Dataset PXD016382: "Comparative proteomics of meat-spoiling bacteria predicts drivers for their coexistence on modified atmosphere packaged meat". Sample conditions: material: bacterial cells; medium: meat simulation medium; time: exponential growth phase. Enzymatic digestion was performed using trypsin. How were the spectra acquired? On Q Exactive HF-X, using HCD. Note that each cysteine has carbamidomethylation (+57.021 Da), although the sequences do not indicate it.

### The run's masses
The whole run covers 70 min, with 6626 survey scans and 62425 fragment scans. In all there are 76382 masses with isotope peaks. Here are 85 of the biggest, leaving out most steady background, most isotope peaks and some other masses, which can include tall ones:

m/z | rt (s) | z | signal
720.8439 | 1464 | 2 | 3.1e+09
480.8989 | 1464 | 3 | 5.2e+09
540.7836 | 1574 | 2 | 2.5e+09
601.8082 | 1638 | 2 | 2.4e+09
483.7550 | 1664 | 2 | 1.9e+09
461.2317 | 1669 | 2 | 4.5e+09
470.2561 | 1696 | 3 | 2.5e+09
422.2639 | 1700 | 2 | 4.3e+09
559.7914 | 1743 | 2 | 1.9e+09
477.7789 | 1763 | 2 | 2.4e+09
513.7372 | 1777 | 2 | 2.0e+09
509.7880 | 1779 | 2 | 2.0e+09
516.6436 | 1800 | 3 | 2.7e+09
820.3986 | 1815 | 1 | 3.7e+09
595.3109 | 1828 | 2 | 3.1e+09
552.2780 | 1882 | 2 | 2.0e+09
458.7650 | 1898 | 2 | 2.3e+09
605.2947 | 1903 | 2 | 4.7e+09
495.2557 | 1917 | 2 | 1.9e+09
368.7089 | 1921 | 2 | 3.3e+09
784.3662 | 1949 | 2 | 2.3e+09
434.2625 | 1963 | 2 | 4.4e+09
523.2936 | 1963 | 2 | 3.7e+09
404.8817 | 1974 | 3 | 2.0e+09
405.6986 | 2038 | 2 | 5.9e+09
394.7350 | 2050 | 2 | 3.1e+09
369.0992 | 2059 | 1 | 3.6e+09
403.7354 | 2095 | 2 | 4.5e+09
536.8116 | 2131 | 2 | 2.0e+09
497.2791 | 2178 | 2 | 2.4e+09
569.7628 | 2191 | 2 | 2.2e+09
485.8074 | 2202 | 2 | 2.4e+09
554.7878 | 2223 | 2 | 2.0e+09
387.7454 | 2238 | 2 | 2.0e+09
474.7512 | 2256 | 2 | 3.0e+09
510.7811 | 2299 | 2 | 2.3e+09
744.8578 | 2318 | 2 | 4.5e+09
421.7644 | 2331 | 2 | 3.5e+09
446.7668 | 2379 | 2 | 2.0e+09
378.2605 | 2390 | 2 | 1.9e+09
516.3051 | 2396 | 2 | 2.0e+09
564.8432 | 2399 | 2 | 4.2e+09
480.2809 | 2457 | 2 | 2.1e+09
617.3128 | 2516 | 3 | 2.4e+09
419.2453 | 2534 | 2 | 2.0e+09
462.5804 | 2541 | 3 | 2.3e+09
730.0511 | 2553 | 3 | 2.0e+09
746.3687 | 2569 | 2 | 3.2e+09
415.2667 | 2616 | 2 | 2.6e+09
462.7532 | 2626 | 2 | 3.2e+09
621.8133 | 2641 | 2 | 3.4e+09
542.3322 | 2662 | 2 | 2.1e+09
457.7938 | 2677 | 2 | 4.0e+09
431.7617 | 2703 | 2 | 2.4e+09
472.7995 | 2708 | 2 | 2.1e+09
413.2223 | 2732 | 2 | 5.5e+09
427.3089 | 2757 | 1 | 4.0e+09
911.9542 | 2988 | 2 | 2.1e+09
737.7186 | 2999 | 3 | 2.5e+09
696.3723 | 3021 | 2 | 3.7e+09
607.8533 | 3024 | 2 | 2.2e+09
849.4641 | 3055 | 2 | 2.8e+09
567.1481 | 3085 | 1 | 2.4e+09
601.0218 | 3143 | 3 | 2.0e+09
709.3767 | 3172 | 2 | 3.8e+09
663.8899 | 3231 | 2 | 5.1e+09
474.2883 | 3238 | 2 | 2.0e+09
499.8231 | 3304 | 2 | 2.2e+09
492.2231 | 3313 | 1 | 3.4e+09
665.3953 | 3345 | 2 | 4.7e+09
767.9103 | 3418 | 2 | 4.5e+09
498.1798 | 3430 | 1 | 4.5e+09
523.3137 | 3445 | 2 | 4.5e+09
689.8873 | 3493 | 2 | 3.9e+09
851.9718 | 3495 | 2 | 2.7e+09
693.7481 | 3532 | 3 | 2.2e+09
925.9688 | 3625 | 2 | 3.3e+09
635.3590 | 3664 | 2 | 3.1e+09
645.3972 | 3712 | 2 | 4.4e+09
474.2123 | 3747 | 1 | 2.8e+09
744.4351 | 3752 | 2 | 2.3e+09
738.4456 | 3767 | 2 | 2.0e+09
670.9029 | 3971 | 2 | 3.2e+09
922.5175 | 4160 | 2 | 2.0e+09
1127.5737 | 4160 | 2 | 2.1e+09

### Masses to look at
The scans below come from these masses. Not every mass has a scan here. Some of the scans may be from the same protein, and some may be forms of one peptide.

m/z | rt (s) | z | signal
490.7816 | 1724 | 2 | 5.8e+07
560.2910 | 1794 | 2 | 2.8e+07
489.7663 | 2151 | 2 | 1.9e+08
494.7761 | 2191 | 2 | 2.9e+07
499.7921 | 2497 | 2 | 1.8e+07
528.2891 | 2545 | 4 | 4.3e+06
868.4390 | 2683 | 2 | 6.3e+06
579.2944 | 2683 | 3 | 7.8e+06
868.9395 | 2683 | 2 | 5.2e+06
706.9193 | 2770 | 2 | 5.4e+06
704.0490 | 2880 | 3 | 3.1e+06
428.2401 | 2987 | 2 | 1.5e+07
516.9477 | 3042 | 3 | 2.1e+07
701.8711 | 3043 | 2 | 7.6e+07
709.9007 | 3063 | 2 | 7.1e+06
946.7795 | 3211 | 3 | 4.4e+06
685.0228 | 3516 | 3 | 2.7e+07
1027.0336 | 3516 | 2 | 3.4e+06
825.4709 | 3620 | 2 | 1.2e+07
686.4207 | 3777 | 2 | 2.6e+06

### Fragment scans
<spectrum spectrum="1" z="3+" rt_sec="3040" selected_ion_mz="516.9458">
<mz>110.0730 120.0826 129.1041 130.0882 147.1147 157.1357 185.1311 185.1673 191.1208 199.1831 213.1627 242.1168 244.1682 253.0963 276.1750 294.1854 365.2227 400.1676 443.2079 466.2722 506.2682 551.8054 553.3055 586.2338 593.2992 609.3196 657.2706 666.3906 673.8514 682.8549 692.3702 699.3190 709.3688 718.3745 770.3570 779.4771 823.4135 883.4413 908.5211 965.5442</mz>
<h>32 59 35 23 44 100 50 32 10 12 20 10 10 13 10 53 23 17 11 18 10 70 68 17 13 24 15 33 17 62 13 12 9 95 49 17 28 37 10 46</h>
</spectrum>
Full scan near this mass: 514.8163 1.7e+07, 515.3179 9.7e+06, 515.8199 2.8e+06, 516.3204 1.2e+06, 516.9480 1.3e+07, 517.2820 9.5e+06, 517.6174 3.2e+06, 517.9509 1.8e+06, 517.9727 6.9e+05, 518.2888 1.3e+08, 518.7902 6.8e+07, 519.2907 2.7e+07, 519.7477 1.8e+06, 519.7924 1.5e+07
Annotation: 147.11 y1 +K, 294.19 y2 +F, 365.22 y3 +A, 466.27 y4 +T, 553.31 y5 +S, 666.39 y6 +I, 779.48 y7 +I, 908.52 y8 +E, 965.54 y9 +G, 551.81 y10++ +H, 609.32 y11++ +D, 682.85 y12++ +F, 718.37 y13++ +A, 185.13 b2 +LA, 770.36 b7, 883.44 b8 +I, 129.10 y1-H2O, 130.09 y1-NH3, 276.18 y2-H2O, 673.85 y12-H2O++, 709.37 y13-H2O++, 157.14 a2, 253.10 int DH, 400.17 int FDH, 110.07 imm H, 120.08 imm F
Suggested sequence: LAFDHGEIISTAFK - 99%
From: NUDIX domain-containing protein (RAK27_01450, A0AAW9JYP2)

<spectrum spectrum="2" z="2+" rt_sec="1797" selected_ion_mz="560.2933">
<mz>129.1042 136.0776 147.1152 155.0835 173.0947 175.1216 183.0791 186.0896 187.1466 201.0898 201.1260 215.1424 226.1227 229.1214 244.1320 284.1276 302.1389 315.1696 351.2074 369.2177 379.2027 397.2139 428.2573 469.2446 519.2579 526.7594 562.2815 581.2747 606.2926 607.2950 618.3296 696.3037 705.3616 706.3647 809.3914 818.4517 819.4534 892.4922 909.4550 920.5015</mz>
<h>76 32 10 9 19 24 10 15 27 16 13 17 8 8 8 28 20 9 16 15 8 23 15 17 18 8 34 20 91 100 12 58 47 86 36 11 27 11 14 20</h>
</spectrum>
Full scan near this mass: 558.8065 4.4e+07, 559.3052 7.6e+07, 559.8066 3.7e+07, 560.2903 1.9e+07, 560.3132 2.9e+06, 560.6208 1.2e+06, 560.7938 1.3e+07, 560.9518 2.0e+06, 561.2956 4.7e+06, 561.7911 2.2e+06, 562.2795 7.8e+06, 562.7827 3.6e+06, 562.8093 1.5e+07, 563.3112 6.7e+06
Annotation: 175.12 y1 +R, 519.26 y4 +SQE, 606.29 y5 +S, 705.36 y6 +V, 818.45 y7 +L, 201.09 b2 +EA, 302.14 b3 +T, 183.08 b2-H2O, 284.13 b3-H2O, 397.21 b4-H2O, 173.09 a2
Suggested sequence: EATLVSSQER - 99%
From: NUDIX domain-containing protein (RAK27_01450, A0AAW9JYP2)

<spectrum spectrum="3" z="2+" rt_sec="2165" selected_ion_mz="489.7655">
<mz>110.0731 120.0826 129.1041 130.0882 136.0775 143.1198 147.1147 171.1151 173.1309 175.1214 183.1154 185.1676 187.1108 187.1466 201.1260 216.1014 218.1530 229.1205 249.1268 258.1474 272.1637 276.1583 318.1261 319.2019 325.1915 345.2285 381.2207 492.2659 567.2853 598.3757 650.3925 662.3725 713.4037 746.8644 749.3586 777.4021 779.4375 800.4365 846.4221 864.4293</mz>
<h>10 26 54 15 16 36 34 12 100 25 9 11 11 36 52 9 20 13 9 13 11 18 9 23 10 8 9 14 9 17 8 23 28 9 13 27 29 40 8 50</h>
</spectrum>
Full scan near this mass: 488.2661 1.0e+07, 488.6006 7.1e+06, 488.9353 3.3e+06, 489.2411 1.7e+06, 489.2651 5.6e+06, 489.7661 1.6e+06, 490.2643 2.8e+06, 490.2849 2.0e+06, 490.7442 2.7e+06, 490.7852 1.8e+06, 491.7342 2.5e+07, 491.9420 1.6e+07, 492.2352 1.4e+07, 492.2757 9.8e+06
Annotation: none
Suggested sequence: unidentified

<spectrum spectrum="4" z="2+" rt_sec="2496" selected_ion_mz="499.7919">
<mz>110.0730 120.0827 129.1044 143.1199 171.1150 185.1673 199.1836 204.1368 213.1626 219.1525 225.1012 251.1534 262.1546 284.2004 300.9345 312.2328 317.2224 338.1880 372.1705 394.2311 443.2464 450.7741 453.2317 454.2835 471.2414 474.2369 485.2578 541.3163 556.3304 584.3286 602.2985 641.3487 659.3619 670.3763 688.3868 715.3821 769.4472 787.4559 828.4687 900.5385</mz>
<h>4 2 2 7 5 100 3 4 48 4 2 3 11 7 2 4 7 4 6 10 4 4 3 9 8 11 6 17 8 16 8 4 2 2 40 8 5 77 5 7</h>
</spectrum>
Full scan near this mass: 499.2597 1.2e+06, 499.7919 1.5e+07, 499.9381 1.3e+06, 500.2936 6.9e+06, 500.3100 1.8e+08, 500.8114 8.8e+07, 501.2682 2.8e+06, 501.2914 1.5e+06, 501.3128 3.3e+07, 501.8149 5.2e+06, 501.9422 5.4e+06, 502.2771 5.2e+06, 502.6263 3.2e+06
Annotation: 262.15 y2 +SR, 474.24 y4 +PD, 602.30 y5 +Q, 715.38 y6 +L, 828.47 y7 +L, 171.12 b2 +GI, 284.20 b3 +L, 143.12 a2
Suggested sequence: GILLQPDSR - 90%
From: Response regulator transcription factor (RAK27_04955, A0AAW9JN19)
Another precursor seems to contribute: VIVFSHLGK, charge 2, m/z 500.31; its peaks: 204.14 y2, 213.16 b2, 312.23 b3, 317.22 y3, 454.28 y4, 541.32 y5, 688.39 y6, 787.46 y7, 900.54 y8

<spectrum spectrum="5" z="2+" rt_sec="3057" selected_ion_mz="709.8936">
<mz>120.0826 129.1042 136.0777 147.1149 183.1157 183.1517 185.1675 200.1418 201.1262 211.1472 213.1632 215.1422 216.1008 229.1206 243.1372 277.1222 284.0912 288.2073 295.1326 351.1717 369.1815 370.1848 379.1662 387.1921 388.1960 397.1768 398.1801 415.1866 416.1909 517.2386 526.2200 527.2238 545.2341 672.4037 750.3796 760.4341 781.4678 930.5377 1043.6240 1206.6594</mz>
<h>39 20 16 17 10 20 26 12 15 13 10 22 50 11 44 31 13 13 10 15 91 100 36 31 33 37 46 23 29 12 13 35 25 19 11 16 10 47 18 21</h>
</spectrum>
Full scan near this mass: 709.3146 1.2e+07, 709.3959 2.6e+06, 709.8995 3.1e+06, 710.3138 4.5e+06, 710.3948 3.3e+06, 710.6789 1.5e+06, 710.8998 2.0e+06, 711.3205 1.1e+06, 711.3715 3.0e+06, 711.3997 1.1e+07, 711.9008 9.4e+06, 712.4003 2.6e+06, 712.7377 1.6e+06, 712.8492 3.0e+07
Annotation: none
Suggested sequence: unidentified

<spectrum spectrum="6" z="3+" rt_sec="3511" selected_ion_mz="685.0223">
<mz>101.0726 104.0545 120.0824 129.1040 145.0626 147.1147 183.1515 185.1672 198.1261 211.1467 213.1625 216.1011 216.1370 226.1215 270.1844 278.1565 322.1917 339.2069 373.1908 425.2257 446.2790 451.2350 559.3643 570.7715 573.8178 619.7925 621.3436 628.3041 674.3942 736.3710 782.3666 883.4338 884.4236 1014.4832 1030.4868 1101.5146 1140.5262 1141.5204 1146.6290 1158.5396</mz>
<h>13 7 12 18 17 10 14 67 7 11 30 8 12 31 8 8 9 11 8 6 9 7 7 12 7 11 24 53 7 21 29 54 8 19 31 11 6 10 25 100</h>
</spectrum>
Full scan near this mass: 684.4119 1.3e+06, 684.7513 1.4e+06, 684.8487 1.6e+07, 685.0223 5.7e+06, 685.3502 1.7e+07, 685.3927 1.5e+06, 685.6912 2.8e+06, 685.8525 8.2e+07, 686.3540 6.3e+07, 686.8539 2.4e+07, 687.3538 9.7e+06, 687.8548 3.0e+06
Annotation: 446.28 y4, 559.36 y5 +I, 674.39 y6 +D, 1146.63 y10, 573.82 y10++, 145.06 b2 +SG, 216.10 b3 +A, 120.08 imm F
Suggested sequence: SGADDFVSKPFDLDILSAR - 90%
From: Response regulator transcription factor (RAK27_04955, A0AAW9JN19)
Another precursor seems to contribute: VLGSMFDGIEFR, charge 2, m/z 685.85; its peaks: 213.16 b2, 270.18 b3, 322.19 y2, 451.24 y3, 621.34 y5, 736.37 y6, 1014.48 y8, 1101.51 y9, 1158.54 y10

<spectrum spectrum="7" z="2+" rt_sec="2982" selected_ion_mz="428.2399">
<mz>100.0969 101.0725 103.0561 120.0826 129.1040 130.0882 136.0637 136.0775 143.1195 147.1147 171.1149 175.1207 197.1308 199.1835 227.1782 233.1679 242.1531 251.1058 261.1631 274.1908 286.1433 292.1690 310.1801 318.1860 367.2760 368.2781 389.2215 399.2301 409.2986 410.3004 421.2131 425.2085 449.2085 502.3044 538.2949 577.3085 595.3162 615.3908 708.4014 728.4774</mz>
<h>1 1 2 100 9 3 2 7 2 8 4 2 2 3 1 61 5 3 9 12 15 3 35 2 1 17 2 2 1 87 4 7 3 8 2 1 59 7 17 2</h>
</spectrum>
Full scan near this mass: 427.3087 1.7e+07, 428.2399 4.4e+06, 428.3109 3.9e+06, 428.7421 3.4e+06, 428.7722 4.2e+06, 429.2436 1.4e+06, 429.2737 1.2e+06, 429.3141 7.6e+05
Annotation: 147.11 y1 +K, 310.18 y2 +Y, 425.21 y3 +D, 538.29 y4 +L, 595.32 y5 +G, 708.40 y6 +L, 261.16 b2 +FL, 318.19 b3 +G, 129.10 y1-H2O, 130.09 y1-NH3, 292.17 y2-H2O, 577.31 y5-H2O, 233.17 a2, 143.12 int LG-CO, 171.11 int LG, 286.14 int GLD, 399.23 int LGLD, 449.21 int GLDY, 120.08 imm F, 136.08 imm Y
Suggested sequence: FLGLDYK - 99%
From: NUDIX domain-containing protein (RAK27_01450, A0AAW9JYP2)

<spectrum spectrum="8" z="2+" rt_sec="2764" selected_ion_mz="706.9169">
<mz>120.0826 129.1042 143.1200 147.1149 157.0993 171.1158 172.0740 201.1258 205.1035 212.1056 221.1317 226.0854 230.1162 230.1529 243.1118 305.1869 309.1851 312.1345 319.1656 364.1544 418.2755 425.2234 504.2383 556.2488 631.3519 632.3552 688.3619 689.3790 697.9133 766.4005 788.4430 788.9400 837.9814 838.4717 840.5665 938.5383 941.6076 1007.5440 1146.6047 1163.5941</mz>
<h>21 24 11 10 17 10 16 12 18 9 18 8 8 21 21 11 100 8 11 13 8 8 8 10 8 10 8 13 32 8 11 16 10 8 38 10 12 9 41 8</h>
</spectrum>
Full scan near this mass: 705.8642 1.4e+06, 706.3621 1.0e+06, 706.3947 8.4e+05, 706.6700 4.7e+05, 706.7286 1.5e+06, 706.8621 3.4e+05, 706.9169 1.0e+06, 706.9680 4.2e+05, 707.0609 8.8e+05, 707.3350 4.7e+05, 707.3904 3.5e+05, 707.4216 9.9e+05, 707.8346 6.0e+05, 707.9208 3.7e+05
Annotation: 147.11 y1 +K, 305.19 y3 +SA, 418.28 y4 +I, 840.57 y8, 941.61 y9 +T, 230.12 b2 +QT, 129.10 y1-H2O, 201.13 y2-NH3, 212.11 b2-H2O, 556.25 b5-NH3, 697.91 precursor-H2O++
Suggested sequence: QTNQTPIIVISAK - 90%
From: Response regulator transcription factor (RAK27_04955, A0AAW9JN19)

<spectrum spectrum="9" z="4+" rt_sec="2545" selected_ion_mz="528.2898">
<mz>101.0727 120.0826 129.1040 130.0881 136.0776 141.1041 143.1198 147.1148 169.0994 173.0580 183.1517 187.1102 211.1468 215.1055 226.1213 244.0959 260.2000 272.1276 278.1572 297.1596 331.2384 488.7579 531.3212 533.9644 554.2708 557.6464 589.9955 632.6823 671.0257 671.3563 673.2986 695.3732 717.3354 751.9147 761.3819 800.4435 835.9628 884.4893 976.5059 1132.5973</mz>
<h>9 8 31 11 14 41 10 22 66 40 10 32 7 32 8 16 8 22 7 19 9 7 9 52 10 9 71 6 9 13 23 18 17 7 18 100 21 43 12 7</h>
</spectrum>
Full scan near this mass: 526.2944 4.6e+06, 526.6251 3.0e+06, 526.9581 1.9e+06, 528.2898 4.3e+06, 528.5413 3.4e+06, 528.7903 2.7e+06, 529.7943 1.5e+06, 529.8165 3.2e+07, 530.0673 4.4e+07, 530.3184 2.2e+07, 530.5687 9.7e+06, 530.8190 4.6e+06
Annotation: 147.11 y1 +K, 884.49 y7, 130.09 y1-NH3, 120.08 imm F, 136.08 imm Y
Suggested sequence: TIITNNNDIINNLYFTVK - 30%
From: Uncharacterized protein (MX635_12310, A0AAW8RDU9), if the peptide is right

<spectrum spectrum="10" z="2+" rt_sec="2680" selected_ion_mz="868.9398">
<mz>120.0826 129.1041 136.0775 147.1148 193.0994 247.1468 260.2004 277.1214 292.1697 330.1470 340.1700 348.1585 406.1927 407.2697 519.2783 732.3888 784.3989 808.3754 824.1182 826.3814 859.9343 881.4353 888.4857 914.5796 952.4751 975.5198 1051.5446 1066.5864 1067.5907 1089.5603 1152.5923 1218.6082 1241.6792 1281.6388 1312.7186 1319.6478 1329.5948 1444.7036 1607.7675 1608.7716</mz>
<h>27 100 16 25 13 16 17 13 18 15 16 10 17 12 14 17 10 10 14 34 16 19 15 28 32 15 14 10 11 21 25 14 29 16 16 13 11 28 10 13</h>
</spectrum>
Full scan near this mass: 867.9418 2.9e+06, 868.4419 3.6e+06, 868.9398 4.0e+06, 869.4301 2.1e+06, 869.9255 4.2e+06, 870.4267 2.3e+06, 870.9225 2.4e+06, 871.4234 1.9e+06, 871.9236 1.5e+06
Annotation: 147.11 y1 +K, 260.20 y2 +L, 407.27 y3 +F, 881.44 y7, 952.48 y8 +A, 1051.54 y9 +V, 1152.59 y10 +T, 1281.64 y11 +E, 1444.70 y12 +Y, 1607.77 y13 +Y, 292.17 b2 +KY, 784.40 b6, 1329.59 b11, 129.10 y1-H2O, 120.08 imm F, 136.08 imm Y, 1608.77 y13 iso1
Suggested sequence: KYYETVASEEEFLK at M+1 - 99%
From: NUDIX domain-containing protein (RAK27_01450, A0AAW9JYP2)

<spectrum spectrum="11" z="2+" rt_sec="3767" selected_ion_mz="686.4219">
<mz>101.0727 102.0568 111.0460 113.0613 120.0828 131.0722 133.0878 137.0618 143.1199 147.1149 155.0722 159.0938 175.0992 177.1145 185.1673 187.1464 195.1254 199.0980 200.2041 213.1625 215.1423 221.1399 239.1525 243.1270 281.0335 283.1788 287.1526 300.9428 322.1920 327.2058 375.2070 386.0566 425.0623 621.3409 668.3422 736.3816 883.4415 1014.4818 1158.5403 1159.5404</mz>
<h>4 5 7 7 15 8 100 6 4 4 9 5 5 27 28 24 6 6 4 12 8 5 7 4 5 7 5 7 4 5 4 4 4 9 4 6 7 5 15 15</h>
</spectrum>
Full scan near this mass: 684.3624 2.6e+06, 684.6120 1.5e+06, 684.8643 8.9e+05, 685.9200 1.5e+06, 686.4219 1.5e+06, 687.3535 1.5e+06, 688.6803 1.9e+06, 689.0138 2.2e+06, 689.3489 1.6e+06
Annotation: none
Suggested sequence: none found

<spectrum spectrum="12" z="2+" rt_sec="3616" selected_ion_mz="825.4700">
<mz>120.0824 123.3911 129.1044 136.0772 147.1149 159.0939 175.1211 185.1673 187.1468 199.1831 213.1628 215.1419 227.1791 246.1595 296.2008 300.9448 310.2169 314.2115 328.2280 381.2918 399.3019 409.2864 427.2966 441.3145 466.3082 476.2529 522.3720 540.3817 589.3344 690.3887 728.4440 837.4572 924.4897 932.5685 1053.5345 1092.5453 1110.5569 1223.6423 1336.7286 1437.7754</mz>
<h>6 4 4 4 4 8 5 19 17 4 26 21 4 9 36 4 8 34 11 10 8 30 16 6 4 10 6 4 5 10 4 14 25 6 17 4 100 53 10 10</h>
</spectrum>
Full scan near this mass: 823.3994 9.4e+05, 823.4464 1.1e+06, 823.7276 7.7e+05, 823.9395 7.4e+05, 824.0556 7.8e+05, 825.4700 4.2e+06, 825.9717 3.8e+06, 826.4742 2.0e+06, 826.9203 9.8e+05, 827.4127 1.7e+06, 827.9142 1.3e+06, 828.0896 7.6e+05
Annotation: 175.12 y1 +R, 246.16 y2 +A, 476.25 y4 +TE, 589.33 y5 +I, 690.39 y6 +T, 837.46 y7 +F, 924.49 y8 +S, 1053.53 y9 +E, 1110.56 y10 +G, 1223.64 y11 +L, 1336.73 y12 +I, 1437.78 y13 +T, 213.16 b2 +VL, 314.21 b3 +T, 427.30 b4 +I, 540.38 b5 +L, 1092.55 y10-H2O, 296.20 b3-H2O, 409.29 b4-H2O, 522.37 b5-H2O, 185.17 a2, 399.30 a4, 187.15 int LT-CO, 199.18 int IL-CO, 215.14 int LT, 227.18 int IL, 310.22 int LTI-H2O, 328.23 int LTI, 441.31 int LTIL, 120.08 imm F
Suggested sequence: VLTILGESFTITEAR - 99%
From: NUDIX domain-containing protein (RAK27_01450, A0AAW9JYP2)

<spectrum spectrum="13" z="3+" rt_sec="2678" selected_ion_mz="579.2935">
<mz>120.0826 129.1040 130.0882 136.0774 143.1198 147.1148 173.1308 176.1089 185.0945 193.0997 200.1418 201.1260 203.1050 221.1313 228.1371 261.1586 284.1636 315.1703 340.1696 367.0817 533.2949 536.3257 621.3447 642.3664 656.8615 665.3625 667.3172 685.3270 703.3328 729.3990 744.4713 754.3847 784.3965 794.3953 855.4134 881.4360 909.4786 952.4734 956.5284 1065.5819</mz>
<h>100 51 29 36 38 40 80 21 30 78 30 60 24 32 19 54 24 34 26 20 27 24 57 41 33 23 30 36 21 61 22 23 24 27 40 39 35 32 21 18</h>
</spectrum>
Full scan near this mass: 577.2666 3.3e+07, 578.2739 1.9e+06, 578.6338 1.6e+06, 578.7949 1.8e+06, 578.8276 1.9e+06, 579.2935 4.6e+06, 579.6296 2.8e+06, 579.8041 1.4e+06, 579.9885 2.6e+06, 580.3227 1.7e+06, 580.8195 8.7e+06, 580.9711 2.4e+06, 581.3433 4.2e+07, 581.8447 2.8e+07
Annotation: 147.11 y1 +K, 665.36 y5, 794.40 y6 +E, 881.44 y7 +S, 952.47 y8 +A, 685.33 b5, 784.40 b6 +V, 129.10 y1-H2O, 130.09 y1-NH3, 667.32 b5-H2O, 120.08 imm F, 136.08 imm Y
Suggested sequence: KYYETVASEEEFLK - 90%
From: NUDIX domain-containing protein (RAK27_01450, A0AAW9JYP2)

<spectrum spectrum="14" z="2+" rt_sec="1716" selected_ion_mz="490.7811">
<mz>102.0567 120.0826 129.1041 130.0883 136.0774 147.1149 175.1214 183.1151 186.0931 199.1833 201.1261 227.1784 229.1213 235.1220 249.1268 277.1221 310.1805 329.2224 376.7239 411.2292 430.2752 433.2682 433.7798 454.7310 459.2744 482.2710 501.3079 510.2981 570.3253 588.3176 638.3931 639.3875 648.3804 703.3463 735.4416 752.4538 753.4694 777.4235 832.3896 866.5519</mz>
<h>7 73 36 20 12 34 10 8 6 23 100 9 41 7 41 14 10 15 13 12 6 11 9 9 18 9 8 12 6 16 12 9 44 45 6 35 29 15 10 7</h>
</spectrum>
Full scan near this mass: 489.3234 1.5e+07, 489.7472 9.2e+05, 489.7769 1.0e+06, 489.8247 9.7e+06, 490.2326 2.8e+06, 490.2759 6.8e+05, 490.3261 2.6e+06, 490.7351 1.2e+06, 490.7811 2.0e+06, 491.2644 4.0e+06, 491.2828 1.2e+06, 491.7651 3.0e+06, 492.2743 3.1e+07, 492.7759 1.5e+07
Annotation: 147.11 y1 +K, 310.18 y2 +Y, 411.23 y3 +T, 510.30 y4 +V, 638.39 y5 +K, 376.72 y6++ +N, 433.27 y7++ +L, 229.12 b2 +DL, 129.10 y1-H2O, 130.09 y1-NH3, 201.13 a2, 482.27 precursor-NH3++, 329.22 int KVT, 136.08 imm Y
Suggested sequence: DLNKVTYK - 99%
From: DUF4044 domain-containing protein (RAK27_06590, A0AAW9K0D2)

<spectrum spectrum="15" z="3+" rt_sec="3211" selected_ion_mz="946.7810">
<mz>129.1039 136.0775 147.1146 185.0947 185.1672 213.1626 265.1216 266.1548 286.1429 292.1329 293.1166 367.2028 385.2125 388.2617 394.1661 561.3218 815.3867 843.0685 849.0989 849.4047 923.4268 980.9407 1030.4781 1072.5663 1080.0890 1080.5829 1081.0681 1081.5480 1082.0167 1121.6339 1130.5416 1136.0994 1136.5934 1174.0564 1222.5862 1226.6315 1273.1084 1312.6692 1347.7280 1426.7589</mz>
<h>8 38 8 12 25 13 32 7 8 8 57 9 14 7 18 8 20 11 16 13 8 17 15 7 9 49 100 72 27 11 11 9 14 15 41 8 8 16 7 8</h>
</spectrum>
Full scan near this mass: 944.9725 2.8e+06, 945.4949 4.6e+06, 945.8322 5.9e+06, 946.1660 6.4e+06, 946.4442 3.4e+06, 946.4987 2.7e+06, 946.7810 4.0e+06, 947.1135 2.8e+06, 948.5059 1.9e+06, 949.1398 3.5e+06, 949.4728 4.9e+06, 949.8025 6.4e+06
Annotation: 147.11 y1 +K, 388.26 y3 +QL, 923.43 y14++, 980.94 y15++ +D, 1030.48 y16++ +V, 1130.54 y18++ +VT, 1174.06 y19++ +S, 1222.59 y20++ +P, 815.39 y20+++, 1273.11 y21++ +T, 293.12 b2 +YE, 394.17 b3 +T, 129.10 y1-H2O, 265.12 a2, 286.14 int TPS, 385.21 int TPSV, 136.08 imm Y
Suggested sequence: YETPSVTVDNVMFCYNREEDQLK at M+1 - 90%
From: NUDIX domain-containing protein (RAK27_01450, A0AAW9JYP2)

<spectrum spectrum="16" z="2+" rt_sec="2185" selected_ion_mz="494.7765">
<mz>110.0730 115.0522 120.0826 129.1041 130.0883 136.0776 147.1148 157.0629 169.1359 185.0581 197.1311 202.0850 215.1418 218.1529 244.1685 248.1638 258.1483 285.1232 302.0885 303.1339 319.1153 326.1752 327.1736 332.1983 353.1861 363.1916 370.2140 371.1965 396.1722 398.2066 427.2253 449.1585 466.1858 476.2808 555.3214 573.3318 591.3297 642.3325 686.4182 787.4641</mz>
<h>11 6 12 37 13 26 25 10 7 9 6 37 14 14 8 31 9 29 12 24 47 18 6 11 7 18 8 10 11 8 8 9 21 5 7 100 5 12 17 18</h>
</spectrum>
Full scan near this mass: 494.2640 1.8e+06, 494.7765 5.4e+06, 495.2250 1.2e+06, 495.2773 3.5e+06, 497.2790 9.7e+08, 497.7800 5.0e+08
Annotation: 147.11 y1 +K, 248.16 y2 +T, 363.19 y3 +D, 476.28 y4 +I, 573.33 y5 +P, 686.42 y6 +L, 787.46 y7 +T, 202.09 b2 +SN, 303.13 b3 +T, 129.10 y1-H2O, 130.09 y1-NH3, 555.32 y5-H2O, 185.06 b2-NH3, 285.12 b3-H2O, 398.21 b4-H2O, 197.13 int TL-H2O, 215.14 int TL, 326.18 int PID, 427.23 int PIDT
Suggested sequence: SNTLPIDTK - 99%
From: Response regulator transcription factor (RAK27_04955, A0AAW9JN19)

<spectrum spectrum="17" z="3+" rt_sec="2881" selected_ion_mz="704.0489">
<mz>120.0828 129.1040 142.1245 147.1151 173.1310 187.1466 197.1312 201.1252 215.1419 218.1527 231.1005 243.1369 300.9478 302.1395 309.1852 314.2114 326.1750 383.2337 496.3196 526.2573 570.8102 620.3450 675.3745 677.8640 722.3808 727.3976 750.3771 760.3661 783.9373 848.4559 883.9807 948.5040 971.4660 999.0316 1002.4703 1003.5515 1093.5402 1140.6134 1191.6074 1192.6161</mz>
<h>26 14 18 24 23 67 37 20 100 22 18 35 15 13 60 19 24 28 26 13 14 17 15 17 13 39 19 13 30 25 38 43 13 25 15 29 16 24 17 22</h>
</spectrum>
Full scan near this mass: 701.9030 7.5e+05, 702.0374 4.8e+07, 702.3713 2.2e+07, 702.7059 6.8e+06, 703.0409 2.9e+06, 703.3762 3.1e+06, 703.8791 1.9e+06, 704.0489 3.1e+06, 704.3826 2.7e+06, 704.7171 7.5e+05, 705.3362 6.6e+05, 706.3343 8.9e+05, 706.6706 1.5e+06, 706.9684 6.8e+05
Annotation: none
Suggested sequence: no reliable match

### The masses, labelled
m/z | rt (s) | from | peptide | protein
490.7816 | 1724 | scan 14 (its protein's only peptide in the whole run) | DLNKVTYK | DUF4044 domain-containing protein (A0AAW9K0D2) (rests on one peptide)
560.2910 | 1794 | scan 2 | EATLVSSQER | NUDIX domain-containing protein (A0AAW9JYP2)
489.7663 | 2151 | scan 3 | unassigned | -
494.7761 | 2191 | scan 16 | SNTLPIDTK | Response regulator transcription factor (A0AAW9JN19)
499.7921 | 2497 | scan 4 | GILLQPDSR | Response regulator transcription factor (A0AAW9JN19)
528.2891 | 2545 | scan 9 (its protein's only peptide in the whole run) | TIITNNNDIINNLYFTVK (only a guess) | Uncharacterized protein (A0AAW8RDU9), if the peptide is right (rests on one peptide)
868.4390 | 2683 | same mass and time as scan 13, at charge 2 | KYYETVASEEEFLK | NUDIX domain-containing protein (A0AAW9JYP2)
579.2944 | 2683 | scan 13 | KYYETVASEEEFLK | NUDIX domain-containing protein (A0AAW9JYP2)
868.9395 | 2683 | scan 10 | KYYETVASEEEFLK at M+1 | NUDIX domain-containing protein (A0AAW9JYP2)
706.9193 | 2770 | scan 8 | QTNQTPIIVISAK | Response regulator transcription factor (A0AAW9JN19)
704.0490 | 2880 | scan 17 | unassigned | -
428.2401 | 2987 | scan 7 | FLGLDYK | NUDIX domain-containing protein (A0AAW9JYP2)
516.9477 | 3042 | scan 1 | LAFDHGEIISTAFK | NUDIX domain-containing protein (A0AAW9JYP2)
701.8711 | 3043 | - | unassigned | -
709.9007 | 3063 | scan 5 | unassigned | -
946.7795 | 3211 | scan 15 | YETPSVTVDNVMFCYNREEDQLK at M+1 | NUDIX domain-containing protein (A0AAW9JYP2)
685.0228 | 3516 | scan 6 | SGADDFVSKPFDLDILSAR | Response regulator transcription factor (A0AAW9JN19)
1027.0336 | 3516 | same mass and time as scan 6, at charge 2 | SGADDFVSKPFDLDILSAR | Response regulator transcription factor (A0AAW9JN19)
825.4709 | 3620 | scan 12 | VLTILGESFTITEAR | NUDIX domain-containing protein (A0AAW9JYP2)
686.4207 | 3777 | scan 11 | unassigned | -

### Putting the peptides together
- Scans 1, 2, 7, 10, 12, 13 and 15: 6 peptides of NUDIX domain-containing protein (RAK27_01450, A0AAW9JYP2). These scans cover residues 11-24, 34-56, 173-196, 208-222 and 228-234 of its 274 residues.
- Scans 4, 6, 8 and 16: 4 peptides of Response regulator transcription factor (RAK27_04955, A0AAW9JN19). These scans cover residues 69-81, 93-111, 119-127 and 135-143 of its 229 residues.